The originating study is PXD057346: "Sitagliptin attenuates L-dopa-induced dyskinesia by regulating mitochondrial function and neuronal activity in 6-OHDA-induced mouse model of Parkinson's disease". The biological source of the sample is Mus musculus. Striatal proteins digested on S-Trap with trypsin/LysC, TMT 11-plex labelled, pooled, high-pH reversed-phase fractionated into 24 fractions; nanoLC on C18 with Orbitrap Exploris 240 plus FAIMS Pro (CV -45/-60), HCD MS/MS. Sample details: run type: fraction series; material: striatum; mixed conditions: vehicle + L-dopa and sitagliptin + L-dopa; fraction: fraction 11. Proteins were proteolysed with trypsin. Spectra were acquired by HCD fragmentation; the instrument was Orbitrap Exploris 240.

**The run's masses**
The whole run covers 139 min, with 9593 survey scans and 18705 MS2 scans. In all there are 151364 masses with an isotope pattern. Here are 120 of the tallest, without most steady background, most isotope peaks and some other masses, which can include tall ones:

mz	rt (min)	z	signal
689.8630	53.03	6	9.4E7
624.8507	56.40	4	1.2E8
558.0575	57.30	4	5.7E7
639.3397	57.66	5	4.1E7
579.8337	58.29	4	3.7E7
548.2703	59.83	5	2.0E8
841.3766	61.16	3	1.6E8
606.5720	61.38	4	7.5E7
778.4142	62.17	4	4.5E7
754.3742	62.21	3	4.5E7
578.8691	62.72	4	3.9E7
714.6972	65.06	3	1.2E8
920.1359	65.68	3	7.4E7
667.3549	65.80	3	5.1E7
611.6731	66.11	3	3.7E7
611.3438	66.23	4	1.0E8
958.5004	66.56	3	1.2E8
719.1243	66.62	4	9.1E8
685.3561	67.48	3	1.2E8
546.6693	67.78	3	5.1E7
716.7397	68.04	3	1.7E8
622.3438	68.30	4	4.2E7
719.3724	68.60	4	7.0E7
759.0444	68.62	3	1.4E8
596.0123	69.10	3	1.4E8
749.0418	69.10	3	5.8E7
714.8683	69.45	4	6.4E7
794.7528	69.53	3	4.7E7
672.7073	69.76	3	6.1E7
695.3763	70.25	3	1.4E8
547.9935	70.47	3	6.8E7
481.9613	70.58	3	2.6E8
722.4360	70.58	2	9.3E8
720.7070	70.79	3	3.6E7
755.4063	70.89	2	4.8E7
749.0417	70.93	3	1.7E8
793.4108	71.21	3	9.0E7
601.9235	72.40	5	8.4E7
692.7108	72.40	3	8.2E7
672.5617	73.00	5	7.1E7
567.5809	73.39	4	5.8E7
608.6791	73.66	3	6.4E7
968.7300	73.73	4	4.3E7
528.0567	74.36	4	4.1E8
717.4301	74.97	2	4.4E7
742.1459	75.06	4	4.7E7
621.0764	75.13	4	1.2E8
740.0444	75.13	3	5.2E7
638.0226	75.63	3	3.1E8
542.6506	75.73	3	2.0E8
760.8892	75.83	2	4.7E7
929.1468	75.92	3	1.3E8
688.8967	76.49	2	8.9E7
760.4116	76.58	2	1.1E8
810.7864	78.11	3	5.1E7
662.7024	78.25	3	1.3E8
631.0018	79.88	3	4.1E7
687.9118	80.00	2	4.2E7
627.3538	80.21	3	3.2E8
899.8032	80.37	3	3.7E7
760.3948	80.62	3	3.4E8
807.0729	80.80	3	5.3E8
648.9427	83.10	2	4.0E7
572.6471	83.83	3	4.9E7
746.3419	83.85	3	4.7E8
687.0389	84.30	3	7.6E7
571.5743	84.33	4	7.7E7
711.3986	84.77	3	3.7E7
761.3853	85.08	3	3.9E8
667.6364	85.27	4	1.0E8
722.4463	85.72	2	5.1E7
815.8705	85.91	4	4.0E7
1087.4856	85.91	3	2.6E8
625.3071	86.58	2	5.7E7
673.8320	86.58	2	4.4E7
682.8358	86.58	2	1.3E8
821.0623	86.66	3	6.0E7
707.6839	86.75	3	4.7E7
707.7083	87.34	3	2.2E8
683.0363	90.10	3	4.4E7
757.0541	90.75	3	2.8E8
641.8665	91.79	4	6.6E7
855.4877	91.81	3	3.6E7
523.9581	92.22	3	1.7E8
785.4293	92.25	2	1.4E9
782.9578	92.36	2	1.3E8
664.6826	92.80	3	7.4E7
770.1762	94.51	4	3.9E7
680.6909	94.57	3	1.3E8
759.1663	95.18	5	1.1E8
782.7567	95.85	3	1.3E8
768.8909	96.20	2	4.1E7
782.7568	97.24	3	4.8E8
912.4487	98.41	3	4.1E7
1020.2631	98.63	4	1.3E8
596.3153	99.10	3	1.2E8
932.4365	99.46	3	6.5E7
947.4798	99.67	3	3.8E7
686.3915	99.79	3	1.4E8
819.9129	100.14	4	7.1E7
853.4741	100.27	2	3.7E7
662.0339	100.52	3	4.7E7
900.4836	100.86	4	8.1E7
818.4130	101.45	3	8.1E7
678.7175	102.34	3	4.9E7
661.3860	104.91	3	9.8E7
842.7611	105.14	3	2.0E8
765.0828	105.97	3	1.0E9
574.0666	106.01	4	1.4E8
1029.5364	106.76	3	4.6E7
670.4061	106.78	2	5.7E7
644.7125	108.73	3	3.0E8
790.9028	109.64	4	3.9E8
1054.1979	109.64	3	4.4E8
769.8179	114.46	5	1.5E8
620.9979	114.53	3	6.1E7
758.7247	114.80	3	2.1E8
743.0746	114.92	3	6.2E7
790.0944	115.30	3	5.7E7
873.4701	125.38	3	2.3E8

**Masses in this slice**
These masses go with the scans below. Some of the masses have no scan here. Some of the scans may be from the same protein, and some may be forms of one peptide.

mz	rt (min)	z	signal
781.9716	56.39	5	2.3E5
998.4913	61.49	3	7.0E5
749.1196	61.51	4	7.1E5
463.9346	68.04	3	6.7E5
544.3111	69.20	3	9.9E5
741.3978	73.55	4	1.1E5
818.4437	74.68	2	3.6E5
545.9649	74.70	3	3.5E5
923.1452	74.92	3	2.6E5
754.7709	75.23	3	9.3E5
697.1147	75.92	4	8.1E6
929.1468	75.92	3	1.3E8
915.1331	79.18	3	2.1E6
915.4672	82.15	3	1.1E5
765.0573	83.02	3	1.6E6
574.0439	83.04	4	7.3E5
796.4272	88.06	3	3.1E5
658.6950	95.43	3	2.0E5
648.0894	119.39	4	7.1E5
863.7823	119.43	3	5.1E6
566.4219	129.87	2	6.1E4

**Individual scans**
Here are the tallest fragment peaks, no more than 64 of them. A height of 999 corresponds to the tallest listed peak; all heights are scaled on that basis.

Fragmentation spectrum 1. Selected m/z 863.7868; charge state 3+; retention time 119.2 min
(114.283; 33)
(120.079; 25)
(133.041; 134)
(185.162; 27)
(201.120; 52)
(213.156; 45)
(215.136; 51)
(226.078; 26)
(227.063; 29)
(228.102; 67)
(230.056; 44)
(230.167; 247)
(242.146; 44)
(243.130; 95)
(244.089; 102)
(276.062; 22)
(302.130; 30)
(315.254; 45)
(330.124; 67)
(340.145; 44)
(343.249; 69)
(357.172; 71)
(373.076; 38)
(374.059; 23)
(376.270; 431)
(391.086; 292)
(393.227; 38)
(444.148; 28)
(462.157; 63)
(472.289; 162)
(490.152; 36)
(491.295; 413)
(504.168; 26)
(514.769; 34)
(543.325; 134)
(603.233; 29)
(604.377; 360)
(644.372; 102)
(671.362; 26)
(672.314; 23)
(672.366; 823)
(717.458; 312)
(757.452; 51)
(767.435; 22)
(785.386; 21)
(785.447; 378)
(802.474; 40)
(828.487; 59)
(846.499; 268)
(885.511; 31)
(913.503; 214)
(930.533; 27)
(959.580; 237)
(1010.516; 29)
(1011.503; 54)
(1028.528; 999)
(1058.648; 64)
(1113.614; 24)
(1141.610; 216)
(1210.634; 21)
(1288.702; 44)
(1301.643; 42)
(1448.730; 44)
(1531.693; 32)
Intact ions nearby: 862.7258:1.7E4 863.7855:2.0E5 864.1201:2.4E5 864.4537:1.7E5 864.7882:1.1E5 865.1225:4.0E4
Assignment: [TMT6plex]-IEAELQDIC[Carbamidomethyl]N[Deamidated]DVLELLDK[TMT6plex]
Chance of being right: 0.95
Next best: n/a
From: 14-3-3 protein beta/alpha (Ywhab, Q9CQV8)
Assignments: 376.270 is y1, 491.295 is y2, 604.377 is y3, 717.458 is y4, 846.499 is y5, 959.580 is y6, 1058.648 is y7, 1288.702 is y9, 1448.730 is y10, 343.249 is b1, 472.289 is b2, 543.325 is b3, 672.366 is b4, 785.447 is b5, 913.503 is b6, 1028.528 is b7, 1141.610 is b8, 1301.643 is b9, 1531.693 is b11, 828.487 is y5-18, 767.435 is b5-18, 1010.516 is b7-18, 1011.503 is b7-17, 315.254 is a1, 644.372 is a4, 757.452 is a5, 885.511 is a6, 1113.614 is a8, 185.162 is internal VL-28, 213.156 is internal VL, 215.136 is internal EL-28, 242.146 is internal LQ, 243.130 is internal EL, 244.089 is internal QD, 276.062 is internal C[Carbamidomethyl]N[Deamidated], 330.124 is internal EAE, 357.172 is internal LQD, 391.086 is internal C[Carbamidomethyl]N[Deamidated]D, 490.152 is internal C[Carbamidomethyl]N[Deamidated]DV, 504.168 is internal DIC[Carbamidomethyl]N[Deamidated], 133.041 is C(cam) immonium, 230.167 is tag ion

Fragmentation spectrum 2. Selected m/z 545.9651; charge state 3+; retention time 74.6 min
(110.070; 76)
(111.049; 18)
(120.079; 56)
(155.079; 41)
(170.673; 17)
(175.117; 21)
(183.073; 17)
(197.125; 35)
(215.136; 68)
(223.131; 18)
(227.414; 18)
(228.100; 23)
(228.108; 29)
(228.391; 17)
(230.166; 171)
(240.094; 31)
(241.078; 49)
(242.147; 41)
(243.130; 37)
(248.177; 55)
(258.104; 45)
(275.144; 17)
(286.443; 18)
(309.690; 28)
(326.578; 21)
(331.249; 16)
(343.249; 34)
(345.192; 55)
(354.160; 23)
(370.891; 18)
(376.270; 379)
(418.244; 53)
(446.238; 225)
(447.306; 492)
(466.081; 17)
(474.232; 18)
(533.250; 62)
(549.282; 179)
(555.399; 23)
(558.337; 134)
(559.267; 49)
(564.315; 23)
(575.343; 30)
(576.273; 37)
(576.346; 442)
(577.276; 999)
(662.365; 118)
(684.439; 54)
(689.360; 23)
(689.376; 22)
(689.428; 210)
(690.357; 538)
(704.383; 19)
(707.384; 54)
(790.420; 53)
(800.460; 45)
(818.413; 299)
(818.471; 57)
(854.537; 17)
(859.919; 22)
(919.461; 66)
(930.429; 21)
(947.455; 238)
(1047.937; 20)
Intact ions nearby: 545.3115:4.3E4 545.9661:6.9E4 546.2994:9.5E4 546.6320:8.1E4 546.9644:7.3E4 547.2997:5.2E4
Assignment: [TMT6plex]-DTMLQELEAK[TMT6plex]
Chance of being right: 0.99
Next best: n/a
From: GRIP and coiled-coil domain-containing protein 2 (Gcc2, Q8CHG3)
Assignments: 376.270 is y1, 447.306 is y2, 576.346 is y3, 689.428 is y4, 818.471 is y5, 345.192 is b1, 446.238 is b2, 577.276 is b3, 690.357 is b4, 818.413 is b5, 947.455 is b6, 558.337 is y3-18, 800.460 is y5-18, 559.267 is b3-18, 930.429 is b6-17, 418.244 is a2, 549.282 is a3, 662.365 is a4, 790.420 is a5, 919.461 is a6, 215.136 is internal EL-28, 240.094 is internal QE-18, 242.147 is internal LQ, 243.130 is internal EL, 258.104 is internal QE, 474.232 is internal TMLQ, 230.166 is tag ion

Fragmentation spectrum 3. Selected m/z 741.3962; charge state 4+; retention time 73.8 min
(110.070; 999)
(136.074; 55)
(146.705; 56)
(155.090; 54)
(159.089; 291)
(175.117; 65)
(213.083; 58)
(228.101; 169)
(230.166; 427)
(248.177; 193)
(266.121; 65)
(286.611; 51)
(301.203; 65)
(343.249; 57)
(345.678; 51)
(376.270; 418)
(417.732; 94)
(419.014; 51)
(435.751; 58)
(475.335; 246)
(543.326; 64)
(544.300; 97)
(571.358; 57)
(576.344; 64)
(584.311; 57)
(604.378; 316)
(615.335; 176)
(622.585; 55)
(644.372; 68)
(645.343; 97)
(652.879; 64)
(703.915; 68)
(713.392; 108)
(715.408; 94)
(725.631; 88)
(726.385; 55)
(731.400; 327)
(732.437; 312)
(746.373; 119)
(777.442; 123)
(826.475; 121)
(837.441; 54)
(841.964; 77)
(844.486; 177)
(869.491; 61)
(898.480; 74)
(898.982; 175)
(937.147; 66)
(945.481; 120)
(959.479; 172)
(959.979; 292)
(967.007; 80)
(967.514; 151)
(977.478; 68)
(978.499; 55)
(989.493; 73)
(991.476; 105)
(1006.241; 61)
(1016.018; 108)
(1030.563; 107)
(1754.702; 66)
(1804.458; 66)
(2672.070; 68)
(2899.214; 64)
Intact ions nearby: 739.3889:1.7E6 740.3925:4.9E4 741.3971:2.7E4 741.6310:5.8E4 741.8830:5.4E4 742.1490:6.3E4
Assignment: [TMT6plex]-LAETSLWHNEFTK[TMT6plex]EELAEK[TMT6plex]
Chance of being right: 0.99
Next best: n/a
From: GRIP and coiled-coil domain-containing protein 2 (Gcc2, Q8CHG3)
Assignments: 376.270 is y1, 576.344 is y3, 652.879 is y7^2, 898.480 is y11^2, 967.007 is y12^2, 343.249 is b1, 543.326 is b3, 644.372 is b4, 731.400 is b5, 844.486 is b6, 1030.563 is b7, 584.311 is b8^2, 713.392 is b5-18, 826.475 is b6-18, 110.070 is H immonium, 159.089 is W immonium, 230.166 is tag ion, 967.514 is y12^2+i

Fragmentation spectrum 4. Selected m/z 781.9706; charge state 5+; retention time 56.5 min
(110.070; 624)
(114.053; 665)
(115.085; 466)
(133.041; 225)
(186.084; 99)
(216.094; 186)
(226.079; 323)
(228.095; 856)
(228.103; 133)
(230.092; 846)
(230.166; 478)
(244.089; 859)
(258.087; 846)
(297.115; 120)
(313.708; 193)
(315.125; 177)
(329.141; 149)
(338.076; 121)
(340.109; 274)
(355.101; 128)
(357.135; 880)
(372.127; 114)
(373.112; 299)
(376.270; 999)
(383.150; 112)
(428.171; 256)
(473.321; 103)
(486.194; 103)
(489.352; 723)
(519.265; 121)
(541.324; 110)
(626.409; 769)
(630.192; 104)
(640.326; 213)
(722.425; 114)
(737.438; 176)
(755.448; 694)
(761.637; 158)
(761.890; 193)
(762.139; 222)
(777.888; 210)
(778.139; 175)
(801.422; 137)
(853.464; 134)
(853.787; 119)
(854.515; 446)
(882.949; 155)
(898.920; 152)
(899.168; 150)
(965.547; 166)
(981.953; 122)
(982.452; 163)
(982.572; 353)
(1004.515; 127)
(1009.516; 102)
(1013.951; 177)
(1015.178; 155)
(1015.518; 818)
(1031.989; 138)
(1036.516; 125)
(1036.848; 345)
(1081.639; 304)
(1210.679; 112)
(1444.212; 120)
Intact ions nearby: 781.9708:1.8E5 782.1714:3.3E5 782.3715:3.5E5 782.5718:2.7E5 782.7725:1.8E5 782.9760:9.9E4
Assignment: [Acetyl]-ANEANPC[Carbamidomethyl]PC[Carbamidomethyl]DIGHK[TMT6plex]LEYGGM[Oxidation]GHEVQVEHIK[TMT6plex]
Chance of being right: 0.90
Next best: n/a
From: Carboxymethylenebutenolidase homolog (Cmbl, Q8R1G2)
Assignments: 376.270 is y1, 489.352 is y2, 626.409 is y3, 313.708 is y3^2, 755.448 is y4, 854.515 is y5, 982.572 is y6, 1081.639 is y7, 541.324 is y7^2, 1210.679 is y8, 1036.516 is y23^3, 114.053 is b1, 228.095 is b2, 357.135 is b3, 428.171 is b4, 737.438 is y4-18, 965.547 is y6-17, 340.109 is b3-17, 329.141 is a3, 186.084 is internal AN, 216.094 is internal NE-28, 226.079 is internal NE-18, 230.092 is internal PC[Carbamidomethyl]-28, 244.089 is internal NE, 258.087 is internal PC[Carbamidomethyl], 297.115 is internal NEA-18, 315.125 is internal NEA, 372.127 is internal NPC[Carbamidomethyl], 373.112 is internal PC[Carbamidomethyl]D, 486.194 is internal PC[Carbamidomethyl]DI, 630.192 is internal PC[Carbamidomethyl]PC[Carbamidomethyl]D, 110.070 is H immonium, 133.041 is C(cam) immonium, 230.166 is tag ion, 1036.848 is y23^3+i

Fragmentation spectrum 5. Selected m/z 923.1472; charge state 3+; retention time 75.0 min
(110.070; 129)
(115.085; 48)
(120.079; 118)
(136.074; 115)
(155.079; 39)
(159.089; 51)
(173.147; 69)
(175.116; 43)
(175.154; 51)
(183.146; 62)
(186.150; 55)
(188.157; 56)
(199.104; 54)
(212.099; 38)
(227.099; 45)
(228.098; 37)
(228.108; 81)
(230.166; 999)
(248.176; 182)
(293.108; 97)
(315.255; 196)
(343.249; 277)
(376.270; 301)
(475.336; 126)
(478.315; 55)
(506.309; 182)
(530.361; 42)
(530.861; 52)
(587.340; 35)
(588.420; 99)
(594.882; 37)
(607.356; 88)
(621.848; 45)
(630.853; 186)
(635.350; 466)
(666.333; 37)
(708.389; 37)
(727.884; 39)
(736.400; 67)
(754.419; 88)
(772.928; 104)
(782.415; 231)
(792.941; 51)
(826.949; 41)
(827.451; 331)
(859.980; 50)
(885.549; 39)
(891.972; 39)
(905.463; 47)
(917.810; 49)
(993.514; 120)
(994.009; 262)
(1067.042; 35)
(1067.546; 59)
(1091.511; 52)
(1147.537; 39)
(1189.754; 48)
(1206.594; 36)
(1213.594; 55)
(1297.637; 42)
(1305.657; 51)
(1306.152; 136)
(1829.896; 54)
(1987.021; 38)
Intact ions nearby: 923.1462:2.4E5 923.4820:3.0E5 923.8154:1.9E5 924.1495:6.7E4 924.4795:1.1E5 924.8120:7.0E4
Assignment: [TMT6plex]-IYEFPET[Dehydrated]DDEEENK[TMT6plex]LVK[TMT6plex]
Chance of being right: 0.25
Next best: [TMT6plex]-IYEFPETDD[Dehydrated]EEENK[TMT6plex]LVK[TMT6plex] (0.15); [TMT6plex]-IYEFPETD[Dehydrated]DEEENK[TMT6plex]LVK[TMT6plex] (0.15); [TMT6plex]-IYEFPETDDE[Dehydrated]EENK[TMT6plex]LVK[TMT6plex] (0.10)
The doubt is over which residue is modified.
From: Septin-7 (Septin7, O55131), if the peptide is right
Assignments for the first candidate: 376.270 is y1, 475.336 is y2, 588.420 is y3, 530.361 is y5^2, 594.882 is y6^2, 993.514 is y13^2, 1067.042 is y14^2, 343.249 is b1, 506.309 is b2, 635.350 is b3, 782.415 is b4, 315.255 is a1, 478.315 is a2, 607.356 is a3, 754.419 is a4, 120.079 is F immonium, 136.074 is Y immonium, 230.166 is tag ion, 530.861 is y5^2+i, 994.009 is y13^2+i, 1067.546 is y14^2+i

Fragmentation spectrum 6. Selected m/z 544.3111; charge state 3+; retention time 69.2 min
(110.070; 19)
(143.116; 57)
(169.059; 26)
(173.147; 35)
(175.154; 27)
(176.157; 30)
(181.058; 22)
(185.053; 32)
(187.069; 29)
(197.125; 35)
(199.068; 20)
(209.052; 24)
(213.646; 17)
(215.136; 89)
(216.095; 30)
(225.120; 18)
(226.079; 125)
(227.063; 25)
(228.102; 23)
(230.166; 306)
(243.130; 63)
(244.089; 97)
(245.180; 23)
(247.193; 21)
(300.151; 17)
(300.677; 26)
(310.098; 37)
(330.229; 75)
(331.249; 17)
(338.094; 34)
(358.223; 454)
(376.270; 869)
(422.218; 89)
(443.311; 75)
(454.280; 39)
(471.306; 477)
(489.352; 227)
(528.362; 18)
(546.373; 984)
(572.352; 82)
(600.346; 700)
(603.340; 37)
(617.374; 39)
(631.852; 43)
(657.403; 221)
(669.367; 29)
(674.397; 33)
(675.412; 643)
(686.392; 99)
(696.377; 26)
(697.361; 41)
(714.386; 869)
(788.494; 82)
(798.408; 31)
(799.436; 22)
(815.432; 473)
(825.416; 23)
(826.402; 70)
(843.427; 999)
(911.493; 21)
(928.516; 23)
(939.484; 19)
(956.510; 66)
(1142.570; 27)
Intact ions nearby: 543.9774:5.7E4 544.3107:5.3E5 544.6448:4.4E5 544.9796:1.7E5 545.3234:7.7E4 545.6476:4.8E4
Assignment: [TMT6plex]-QLENELEGLK[TMT6plex]
Chance of being right: 0.99
Next best: n/a
From: Serine/threonine-protein kinase MRCK alpha (Cdc42bpa, Q3UU96)
Assignments: 376.270 is y1, 489.352 is y2, 245.180 is y2^2, 546.373 is y3, 675.412 is y4, 788.494 is y5, 358.223 is b1, 471.306 is b2, 600.346 is b3, 714.386 is b4, 843.427 is b5, 956.510 is b6, 1142.570 is b8, 528.362 is y3-18, 657.403 is y4-18, 454.280 is b2-17, 696.377 is b4-18, 697.361 is b4-17, 825.416 is b5-18, 826.402 is b5-17, 939.484 is b6-17, 330.229 is a1, 443.311 is a2, 572.352 is a3, 686.392 is a4, 815.432 is a5, 928.516 is a6, 169.059 is internal EG-18, 187.069 is internal EG, 215.136 is internal LE-28, 216.095 is internal EN-28, 225.120 is internal LE-18, 226.079 is internal EN-18, 243.130 is internal LE, 244.089 is internal EN, 300.151 is internal LEG, 230.166 is tag ion

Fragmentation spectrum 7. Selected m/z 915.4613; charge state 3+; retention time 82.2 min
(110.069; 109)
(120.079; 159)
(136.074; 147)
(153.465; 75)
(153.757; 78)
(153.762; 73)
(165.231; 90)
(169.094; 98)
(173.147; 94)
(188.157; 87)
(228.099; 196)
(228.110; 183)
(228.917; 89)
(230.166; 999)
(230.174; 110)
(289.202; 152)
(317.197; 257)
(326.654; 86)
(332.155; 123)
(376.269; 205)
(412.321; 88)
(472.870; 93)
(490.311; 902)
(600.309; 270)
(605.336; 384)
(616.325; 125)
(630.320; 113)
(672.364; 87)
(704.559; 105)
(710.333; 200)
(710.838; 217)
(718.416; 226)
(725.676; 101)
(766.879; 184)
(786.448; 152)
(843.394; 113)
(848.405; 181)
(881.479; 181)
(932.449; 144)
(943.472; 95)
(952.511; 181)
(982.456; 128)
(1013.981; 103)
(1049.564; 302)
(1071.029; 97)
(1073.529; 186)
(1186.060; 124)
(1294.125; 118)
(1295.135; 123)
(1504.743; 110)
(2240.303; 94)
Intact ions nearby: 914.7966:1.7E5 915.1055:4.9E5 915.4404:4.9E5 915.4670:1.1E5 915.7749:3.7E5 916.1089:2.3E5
Assignment: [TMT6plex]-SPADQDRFIC[Carbamidomethyl]IYPAYLN[Deamidated]NK[TMT6plex]
Chance of being right: 0.99
Next best: n/a
From: Signal recognition particle 19 kDa protein (Srp19, Q9D104)
Assignments: 376.269 is y1, 490.311 is y2, 605.336 is y3, 718.416 is y4, 881.479 is y5, 952.511 is y6, 1049.564 is y7, 317.197 is b1, 600.309 is b4, 843.394 is b6, 630.320 is b9^2, 710.333 is b10^2, 766.879 is b11^2, 848.405 is b12^2, 932.449 is b14^2, 1013.981 is b15^2, 982.456 is b7-17, 289.202 is a1, 169.094 is internal PA, 332.155 is internal YPA, 120.079 is F immonium, 136.074 is Y immonium, 230.166 is tag ion, 710.838 is b10^2+i

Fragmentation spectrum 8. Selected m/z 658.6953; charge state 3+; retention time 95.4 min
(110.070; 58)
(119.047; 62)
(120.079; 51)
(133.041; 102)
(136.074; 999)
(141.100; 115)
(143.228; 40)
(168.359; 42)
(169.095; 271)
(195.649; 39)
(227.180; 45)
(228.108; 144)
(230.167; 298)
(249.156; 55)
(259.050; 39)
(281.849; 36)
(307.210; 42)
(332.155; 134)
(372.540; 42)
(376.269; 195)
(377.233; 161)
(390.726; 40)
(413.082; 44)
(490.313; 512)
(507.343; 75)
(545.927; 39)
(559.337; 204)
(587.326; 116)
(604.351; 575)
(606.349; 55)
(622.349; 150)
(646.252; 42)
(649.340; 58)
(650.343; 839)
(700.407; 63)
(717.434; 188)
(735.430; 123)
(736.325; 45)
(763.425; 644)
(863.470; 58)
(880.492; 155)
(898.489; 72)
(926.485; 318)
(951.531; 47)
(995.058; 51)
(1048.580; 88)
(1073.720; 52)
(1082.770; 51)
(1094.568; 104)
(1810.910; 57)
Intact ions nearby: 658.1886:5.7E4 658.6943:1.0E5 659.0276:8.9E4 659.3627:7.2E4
Assignment: [TMT6plex]-FIC[Carbamidomethyl]IYPAYLNNK[TMT6plex]
Chance of being right: 0.99
Next best: n/a
From: Signal recognition particle 19 kDa protein (Srp19, Q9D104)
Assignments: 376.269 is y1, 604.351 is y3, 717.434 is y4, 880.492 is y5, 951.531 is y6, 1048.580 is y7, 377.233 is b1, 490.313 is b2, 650.343 is b3, 763.425 is b4, 926.485 is b5, 1094.568 is b7, 587.326 is y3-17, 700.407 is y4-17, 863.470 is y5-17, 622.349 is a3, 735.430 is a4, 898.489 is a5, 141.100 is internal PA-28, 169.095 is internal PA, 332.155 is internal YPA, 120.079 is F immonium, 133.041 is C(cam) immonium, 136.074 is Y immonium, 230.167 is tag ion

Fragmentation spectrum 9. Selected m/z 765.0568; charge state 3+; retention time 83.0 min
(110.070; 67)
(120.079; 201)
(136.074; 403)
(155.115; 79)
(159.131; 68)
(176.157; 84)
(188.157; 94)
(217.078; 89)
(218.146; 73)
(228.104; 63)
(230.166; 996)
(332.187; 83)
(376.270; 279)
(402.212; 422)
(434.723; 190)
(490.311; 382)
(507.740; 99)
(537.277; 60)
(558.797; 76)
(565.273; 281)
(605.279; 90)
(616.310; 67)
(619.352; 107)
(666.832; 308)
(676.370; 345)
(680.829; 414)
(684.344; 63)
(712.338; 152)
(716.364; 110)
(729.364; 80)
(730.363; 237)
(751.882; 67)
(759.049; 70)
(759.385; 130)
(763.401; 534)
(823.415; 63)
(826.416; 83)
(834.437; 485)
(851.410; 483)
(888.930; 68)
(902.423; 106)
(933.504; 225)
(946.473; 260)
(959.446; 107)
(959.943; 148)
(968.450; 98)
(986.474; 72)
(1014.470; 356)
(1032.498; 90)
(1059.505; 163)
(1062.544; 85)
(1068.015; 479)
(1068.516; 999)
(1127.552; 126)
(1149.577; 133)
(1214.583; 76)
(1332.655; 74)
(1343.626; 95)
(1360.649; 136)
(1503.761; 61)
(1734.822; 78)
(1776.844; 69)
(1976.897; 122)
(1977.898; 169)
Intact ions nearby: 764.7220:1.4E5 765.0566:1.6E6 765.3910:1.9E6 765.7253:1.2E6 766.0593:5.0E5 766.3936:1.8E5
Assignment: [TMT6plex]-GDYFRYLSEVASGENK[TMT6plex]
Chance of being right: 0.99
Next best: n/a
From: 14-3-3 protein beta/alpha (Ywhab, Q9CQV8)
Assignments: 376.270 is y1, 490.311 is y2, 619.352 is y3, 676.370 is y4, 763.401 is y5, 834.437 is y6, 933.504 is y7, 1062.544 is y8, 1149.577 is y9, 946.473 is y14^2, 402.212 is b2, 565.273 is b3, 712.338 is b4, 434.723 is b5^2, 616.310 is b8^2, 1360.649 is b9, 680.829 is b9^2, 730.363 is b10^2, 902.423 is b14^2, 959.446 is b15^2, 851.410 is b5-17, 1014.470 is b6-17, 507.740 is b6-17^2, 1127.552 is b7-17, 1214.583 is b8-17, 1343.626 is b9-17, 537.277 is a3, 684.344 is a4, 1332.655 is a9, 759.049 is precursor-18^3, 759.385 is precursor-17^3, 217.078 is internal SE, 120.079 is F immonium, 136.074 is Y immonium, 230.166 is tag ion, 959.943 is b15^2+i

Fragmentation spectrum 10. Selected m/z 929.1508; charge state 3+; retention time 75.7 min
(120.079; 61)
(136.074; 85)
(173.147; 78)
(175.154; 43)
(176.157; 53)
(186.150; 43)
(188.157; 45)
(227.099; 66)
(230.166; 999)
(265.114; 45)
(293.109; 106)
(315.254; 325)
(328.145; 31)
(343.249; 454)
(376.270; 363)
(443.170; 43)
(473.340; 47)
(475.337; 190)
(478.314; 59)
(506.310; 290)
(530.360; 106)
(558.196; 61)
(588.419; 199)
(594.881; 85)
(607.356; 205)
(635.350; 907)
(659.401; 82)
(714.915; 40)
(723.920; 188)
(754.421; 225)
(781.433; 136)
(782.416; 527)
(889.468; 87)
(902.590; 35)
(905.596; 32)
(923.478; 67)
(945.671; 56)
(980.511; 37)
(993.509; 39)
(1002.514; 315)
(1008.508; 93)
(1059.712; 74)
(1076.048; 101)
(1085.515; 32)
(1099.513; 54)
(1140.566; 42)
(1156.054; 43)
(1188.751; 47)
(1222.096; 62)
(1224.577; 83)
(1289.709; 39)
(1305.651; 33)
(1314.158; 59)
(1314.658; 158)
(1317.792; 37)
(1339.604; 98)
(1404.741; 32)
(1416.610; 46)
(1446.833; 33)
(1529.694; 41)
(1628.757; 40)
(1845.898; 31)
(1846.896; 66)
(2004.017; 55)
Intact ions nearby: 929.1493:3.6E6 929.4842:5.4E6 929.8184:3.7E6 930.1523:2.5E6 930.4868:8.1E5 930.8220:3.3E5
Assignment: [TMT6plex]-IYEFPETDDEEENK[TMT6plex]LVK[TMT6plex]
Chance of being right: 0.99
Next best: n/a
From: Septin-7 (Septin7, O55131)
Assignments: 376.270 is y1, 475.337 is y2, 588.419 is y3, 945.671 is y4, 473.340 is y4^2, 1059.712 is y5, 530.360 is y5^2, 1188.751 is y6, 594.881 is y6^2, 1317.792 is y7, 659.401 is y7^2, 1446.833 is y8, 723.920 is y8^2, 781.433 is y9^2, 889.468 is y11^2, 2004.017 is y13, 1002.514 is y13^2, 1076.048 is y14^2, 1140.566 is y15^2, 1222.096 is y16^2, 343.249 is b1, 506.310 is b2, 635.350 is b3, 782.416 is b4, 1008.508 is b6, 1224.577 is b8, 1339.604 is b9, 1099.513 is b14^2, 1156.054 is b15^2, 714.915 is y8-18^2, 993.509 is y13-18^2, 315.254 is a1, 478.314 is a2, 607.356 is a3, 754.421 is a4, 980.511 is a6, 923.478 is precursor-17^3, 227.099 is internal PE, 265.114 is internal YE-28, 293.109 is internal YE, 328.145 is internal PET, 443.170 is internal PETD, 558.196 is internal PETDD, 120.079 is F immonium, 136.074 is Y immonium, 230.166 is tag ion

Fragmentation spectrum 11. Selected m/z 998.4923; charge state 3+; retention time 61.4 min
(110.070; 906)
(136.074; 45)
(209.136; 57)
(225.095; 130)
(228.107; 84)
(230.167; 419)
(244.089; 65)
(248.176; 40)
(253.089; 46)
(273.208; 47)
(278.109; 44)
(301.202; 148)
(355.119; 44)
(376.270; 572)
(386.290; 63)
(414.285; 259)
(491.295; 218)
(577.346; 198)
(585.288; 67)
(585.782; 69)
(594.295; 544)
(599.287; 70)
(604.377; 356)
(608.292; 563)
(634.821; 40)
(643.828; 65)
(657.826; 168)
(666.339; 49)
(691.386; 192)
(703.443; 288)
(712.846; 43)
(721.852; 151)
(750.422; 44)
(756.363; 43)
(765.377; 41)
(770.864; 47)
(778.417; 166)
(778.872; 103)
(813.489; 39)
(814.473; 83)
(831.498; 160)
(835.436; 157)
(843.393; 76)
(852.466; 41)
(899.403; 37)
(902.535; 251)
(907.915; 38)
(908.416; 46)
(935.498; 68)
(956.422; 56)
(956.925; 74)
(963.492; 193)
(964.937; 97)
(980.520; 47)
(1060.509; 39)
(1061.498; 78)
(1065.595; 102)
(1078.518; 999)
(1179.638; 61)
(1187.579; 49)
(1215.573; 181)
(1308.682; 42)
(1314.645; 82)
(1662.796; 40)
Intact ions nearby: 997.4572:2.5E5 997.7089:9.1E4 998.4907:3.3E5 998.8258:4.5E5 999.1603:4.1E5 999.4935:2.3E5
Assignment: [TMT6plex]-AIYNSGQDHVQNEENYAQVLDK[TMT6plex]
Chance of being right: 0.99
Next best: n/a
From: Arf-GAP with SH3 domain, ANK repeat and PH domain-containing protein 1 (Asap1, Q9QWY8)
Assignments: 376.270 is y1, 491.295 is y2, 604.377 is y3, 703.443 is y4, 831.498 is y5, 902.535 is y6, 1065.595 is y7, 1179.638 is y8, 1308.682 is y9, 301.202 is b1, 414.285 is b2, 577.346 is b3, 691.386 is b4, 778.417 is b5, 835.436 is b6, 963.492 is b7, 1078.518 is b8, 1215.573 is b9, 608.292 is b9^2, 1314.645 is b10, 657.826 is b10^2, 721.852 is b11^2, 778.872 is b12^2, 843.393 is b13^2, 907.915 is b14^2, 964.937 is b15^2, 813.489 is y5-18, 814.473 is y5-17, 1662.796 is y12-17, 1060.509 is b8-18, 1061.498 is b8-17, 599.287 is b9-18^2, 712.846 is b11-18^2, 899.403 is b14-17^2, 956.422 is b15-17^2, 273.208 is a1, 386.290 is a2, 750.422 is a5, 935.498 is a7, 1187.579 is a9, 225.095 is internal DH-28, 244.089 is internal QD, 253.089 is internal DH, 278.109 is internal YN, 110.070 is H immonium, 136.074 is Y immonium, 230.167 is tag ion, 908.416 is b14^2+i, 956.925 is b15-17^2+i

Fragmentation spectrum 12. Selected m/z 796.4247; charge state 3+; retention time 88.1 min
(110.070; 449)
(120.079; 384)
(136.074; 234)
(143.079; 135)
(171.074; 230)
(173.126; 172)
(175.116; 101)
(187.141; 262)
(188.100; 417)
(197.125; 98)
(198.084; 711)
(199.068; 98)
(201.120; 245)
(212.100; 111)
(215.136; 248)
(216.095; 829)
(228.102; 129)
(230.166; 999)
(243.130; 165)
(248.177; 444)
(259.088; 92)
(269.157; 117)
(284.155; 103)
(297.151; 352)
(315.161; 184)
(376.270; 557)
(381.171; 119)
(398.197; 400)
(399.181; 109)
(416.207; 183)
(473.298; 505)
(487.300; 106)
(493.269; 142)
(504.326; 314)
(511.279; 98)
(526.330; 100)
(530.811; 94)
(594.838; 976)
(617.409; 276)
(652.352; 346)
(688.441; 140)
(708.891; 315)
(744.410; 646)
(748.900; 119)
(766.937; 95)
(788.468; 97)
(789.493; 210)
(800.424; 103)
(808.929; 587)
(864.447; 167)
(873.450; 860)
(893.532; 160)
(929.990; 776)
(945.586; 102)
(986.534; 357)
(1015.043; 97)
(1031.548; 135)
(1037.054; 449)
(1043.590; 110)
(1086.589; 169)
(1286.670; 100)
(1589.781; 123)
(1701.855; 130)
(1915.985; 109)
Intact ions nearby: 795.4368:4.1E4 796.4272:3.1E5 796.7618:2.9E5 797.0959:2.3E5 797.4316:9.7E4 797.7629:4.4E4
Assignment: NTVTLLEEALDQDRTALQK[TMT6plex]
Chance of being right: 0.99
Next best: n/a
From: Arf-GAP with SH3 domain, ANK repeat and PH domain-containing protein 1 (Asap1, Q9QWY8)
Assignments: 376.270 is y1, 504.326 is y2, 617.409 is y3, 688.441 is y4, 789.493 is y5, 945.586 is y6, 473.298 is y6^2, 530.811 is y7^2, 594.838 is y8^2, 652.352 is y9^2, 708.891 is y10^2, 744.410 is y11^2, 808.929 is y12^2, 873.450 is y13^2, 929.990 is y14^2, 986.534 is y15^2, 1037.054 is y16^2, 1086.589 is y17^2, 216.095 is b2, 315.161 is b3, 416.207 is b4, 487.300 is y2-17, 1043.590 is y7-17, 1286.670 is y9-17, 800.424 is y12-17^2, 864.447 is y13-18^2, 198.084 is b2-18, 199.068 is b2-17, 297.151 is b3-18, 398.197 is b4-18, 399.181 is b4-17, 511.279 is b5-18, 188.100 is a2, 173.126 is internal TV-28, 187.141 is internal TL-28, 197.125 is internal TL-18, 201.120 is internal TV, 215.136 is internal TL, 243.130 is internal LE, 259.088 is internal EE, 230.166 is tag ion

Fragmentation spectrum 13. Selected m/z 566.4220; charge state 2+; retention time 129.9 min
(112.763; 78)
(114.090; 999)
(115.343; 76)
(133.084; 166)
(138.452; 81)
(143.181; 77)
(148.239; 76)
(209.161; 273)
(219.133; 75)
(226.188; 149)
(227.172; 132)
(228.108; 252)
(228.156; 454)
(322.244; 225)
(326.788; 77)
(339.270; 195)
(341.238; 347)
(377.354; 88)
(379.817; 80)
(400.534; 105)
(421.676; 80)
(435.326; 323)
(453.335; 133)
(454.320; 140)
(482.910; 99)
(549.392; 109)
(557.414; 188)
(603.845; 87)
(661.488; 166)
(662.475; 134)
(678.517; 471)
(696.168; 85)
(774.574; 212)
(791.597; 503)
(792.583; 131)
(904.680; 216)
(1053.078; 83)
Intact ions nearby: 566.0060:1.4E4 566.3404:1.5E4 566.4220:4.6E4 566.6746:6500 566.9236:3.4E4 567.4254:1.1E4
Assignment: unknown

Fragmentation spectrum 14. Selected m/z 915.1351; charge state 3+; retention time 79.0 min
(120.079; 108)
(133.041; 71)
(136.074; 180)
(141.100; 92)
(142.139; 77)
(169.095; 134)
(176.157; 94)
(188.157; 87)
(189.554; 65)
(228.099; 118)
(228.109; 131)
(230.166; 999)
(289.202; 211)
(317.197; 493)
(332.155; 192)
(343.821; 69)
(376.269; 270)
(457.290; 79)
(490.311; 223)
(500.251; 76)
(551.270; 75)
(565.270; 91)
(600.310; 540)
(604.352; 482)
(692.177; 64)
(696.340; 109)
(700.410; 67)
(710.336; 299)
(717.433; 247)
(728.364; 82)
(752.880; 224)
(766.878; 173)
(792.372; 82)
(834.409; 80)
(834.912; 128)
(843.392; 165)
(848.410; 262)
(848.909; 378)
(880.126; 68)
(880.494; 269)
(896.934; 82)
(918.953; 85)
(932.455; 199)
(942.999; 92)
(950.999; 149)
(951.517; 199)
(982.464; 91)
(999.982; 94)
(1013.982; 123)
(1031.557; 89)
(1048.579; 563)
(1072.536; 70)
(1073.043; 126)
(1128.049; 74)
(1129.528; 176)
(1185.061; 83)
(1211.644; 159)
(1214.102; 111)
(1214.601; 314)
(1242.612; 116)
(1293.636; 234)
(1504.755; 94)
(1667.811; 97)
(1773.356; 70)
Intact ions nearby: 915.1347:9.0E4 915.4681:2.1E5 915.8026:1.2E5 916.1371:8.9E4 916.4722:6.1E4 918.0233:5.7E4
Compared with scan 7, the neutral mass is about 0.98 Da lighter. The peaks in common include that scan's b6, b10^2, b11^2, b12^2, b14^2, b15^2, y1 and y2. Shifted by that mass: scan 7's y3 to 604.352, y4 to 717.433, y5 to 880.494, y7 to 1048.579.
Assignment: [TMT6plex]-SPADQDRFIC[Carbamidomethyl]IYPAYLNNK[TMT6plex]
Chance of being right: 0.99
Next best: n/a
From: Signal recognition particle 19 kDa protein (Srp19, Q9D104)
Assignments: 376.269 is y1, 490.311 is y2, 604.352 is y3, 717.433 is y4, 880.494 is y5, 1048.579 is y7, 1211.644 is y8, 950.999 is y13^2, 1072.536 is y15^2, 1214.102 is y18^2, 317.197 is b1, 600.310 is b4, 728.364 is b5, 843.392 is b6, 500.251 is b7^2, 710.336 is b10^2, 766.878 is b11^2, 848.410 is b12^2, 896.934 is b13^2, 932.455 is b14^2, 1013.982 is b15^2, 700.410 is y4-17, 1031.557 is y7-17, 982.464 is b7-17, 1129.528 is b8-17, 565.270 is b8-17^2, 1242.612 is b9-17, 289.202 is a1, 457.290 is a3, 141.100 is internal PA-28, 169.095 is internal PA, 332.155 is internal YPA, 120.079 is F immonium, 133.041 is C(cam) immonium, 136.074 is Y immonium, 230.166 is tag ion, 848.909 is b12^2+i, 1073.043 is y15^2+i, 1214.601 is y18^2+i

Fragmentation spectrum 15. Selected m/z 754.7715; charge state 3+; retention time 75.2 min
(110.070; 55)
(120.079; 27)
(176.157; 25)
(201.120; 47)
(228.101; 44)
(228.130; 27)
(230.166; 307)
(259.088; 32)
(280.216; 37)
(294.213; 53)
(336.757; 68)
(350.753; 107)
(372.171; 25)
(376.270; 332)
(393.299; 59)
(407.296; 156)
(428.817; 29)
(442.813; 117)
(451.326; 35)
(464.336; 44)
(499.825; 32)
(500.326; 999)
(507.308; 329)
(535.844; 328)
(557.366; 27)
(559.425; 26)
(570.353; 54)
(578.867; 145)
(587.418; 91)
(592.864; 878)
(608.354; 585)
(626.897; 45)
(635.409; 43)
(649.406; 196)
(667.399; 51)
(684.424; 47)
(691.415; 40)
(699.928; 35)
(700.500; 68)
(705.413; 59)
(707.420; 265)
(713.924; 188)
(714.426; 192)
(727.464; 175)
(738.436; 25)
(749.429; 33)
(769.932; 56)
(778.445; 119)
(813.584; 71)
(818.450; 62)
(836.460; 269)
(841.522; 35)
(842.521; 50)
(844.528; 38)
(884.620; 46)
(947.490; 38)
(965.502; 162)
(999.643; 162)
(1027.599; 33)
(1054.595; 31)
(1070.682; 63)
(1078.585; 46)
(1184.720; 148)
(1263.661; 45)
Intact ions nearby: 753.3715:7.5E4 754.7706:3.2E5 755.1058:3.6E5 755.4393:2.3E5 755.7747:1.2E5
Assignment: [TMT6plex]-K[TMT6plex]LLADANLEEVTMK[TMT6plex]
Chance of being right: 0.99
Next best: n/a
From: Protein DEK (Dek, Q7TNV0)
Assignments: 376.270 is y1, 507.308 is y2, 608.354 is y3, 707.420 is y4, 836.460 is y5, 965.502 is y6, 1078.585 is y7, 1263.661 is y9, 587.418 is b1, 294.213 is b1^2, 700.500 is b2, 350.753 is b2^2, 813.584 is b3, 407.296 is b3^2, 884.620 is b4, 442.813 is b4^2, 999.643 is b5, 500.326 is b5^2, 1070.682 is b6, 535.844 is b6^2, 1184.720 is b7, 592.864 is b7^2, 649.406 is b8^2, 713.924 is b9^2, 778.445 is b10^2, 818.450 is y5-18, 947.490 is y6-18, 705.413 is b9-17^2, 769.932 is b10-17^2, 559.425 is a1, 201.120 is internal VT, 228.130 is internal NL, 259.088 is internal EE, 372.171 is internal LEE, 230.166 is tag ion, 714.426 is b9^2+i

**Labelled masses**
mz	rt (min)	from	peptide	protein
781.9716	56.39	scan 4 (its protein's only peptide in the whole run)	[Acetyl]-ANEANPC[Carbamidomethyl]PC[Carbamidomethyl]DIGHK[TMT6plex]LEYGGM[Oxidation]GHEVQVEHIK[TMT6plex]	Cmbl (rests on one peptide)
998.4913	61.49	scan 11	[TMT6plex]-AIYNSGQDHVQNEENYAQVLDK[TMT6plex]	Asap1
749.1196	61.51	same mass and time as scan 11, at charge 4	[TMT6plex]-AIYNSGQDHVQNEENYAQVLDK[TMT6plex]	Asap1
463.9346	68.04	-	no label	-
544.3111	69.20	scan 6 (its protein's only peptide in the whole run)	[TMT6plex]-QLENELEGLK[TMT6plex]	Cdc42bpa (rests on one peptide)
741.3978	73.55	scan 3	[TMT6plex]-LAETSLWHNEFTK[TMT6plex]EELAEK[TMT6plex]	Gcc2
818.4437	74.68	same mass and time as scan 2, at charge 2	[TMT6plex]-DTMLQELEAK[TMT6plex]	Gcc2
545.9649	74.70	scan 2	[TMT6plex]-DTMLQELEAK[TMT6plex]	Gcc2
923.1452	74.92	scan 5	[TMT6plex]-IYEFPET[Dehydrated]DDEEENK[TMT6plex]LVK[TMT6plex] (only a guess)	Septin7, if the peptide is right
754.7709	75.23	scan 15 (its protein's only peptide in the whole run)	[TMT6plex]-K[TMT6plex]LLADANLEEVTMK[TMT6plex]	Dek (rests on one peptide)
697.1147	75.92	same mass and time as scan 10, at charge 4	[TMT6plex]-IYEFPETDDEEENK[TMT6plex]LVK[TMT6plex]	Septin7
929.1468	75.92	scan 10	[TMT6plex]-IYEFPETDDEEENK[TMT6plex]LVK[TMT6plex]	Septin7
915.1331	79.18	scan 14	[TMT6plex]-SPADQDRFIC[Carbamidomethyl]IYPAYLNNK[TMT6plex]	Srp19
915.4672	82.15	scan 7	[TMT6plex]-SPADQDRFIC[Carbamidomethyl]IYPAYLN[Deamidated]NK[TMT6plex]	Srp19
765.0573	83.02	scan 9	[TMT6plex]-GDYFRYLSEVASGENK[TMT6plex]	Ywhab
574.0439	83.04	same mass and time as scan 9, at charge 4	[TMT6plex]-GDYFRYLSEVASGENK[TMT6plex]	Ywhab
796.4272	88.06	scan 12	NTVTLLEEALDQDRTALQK[TMT6plex]	Asap1
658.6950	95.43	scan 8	[TMT6plex]-FIC[Carbamidomethyl]IYPAYLNNK[TMT6plex]	Srp19
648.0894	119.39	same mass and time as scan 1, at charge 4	[TMT6plex]-IEAELQDIC[Carbamidomethyl]N[Deamidated]DVLELLDK[TMT6plex]	Ywhab
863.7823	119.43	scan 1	[TMT6plex]-IEAELQDIC[Carbamidomethyl]N[Deamidated]DVLELLDK[TMT6plex]	Ywhab
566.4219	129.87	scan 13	no label	-

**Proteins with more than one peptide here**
- Scans 1 and 9: 2 peptides of 14-3-3 protein beta/alpha (Ywhab, Q9CQV8). These scans cover residues 88-105 and 125-140 of its 246 residues.
- Scans 2 and 3: 2 peptides of GRIP and coiled-coil domain-containing protein 2 (Gcc2, Q8CHG3). These scans cover residues 574-583 and 1542-1560 of its 1680 residues.
- Scans 7, 8 and 14: 2 peptides of Signal recognition particle 19 kDa protein (Srp19, Q9D104). These scans cover residues 8-26 of its 144 residues.
- Scans 11 and 12: 2 peptides of Arf-GAP with SH3 domain, ANK repeat and PH domain-containing protein 1 (Asap1, Q9QWY8). These scans cover residues 55-73 and 80-101 of its 1147 residues.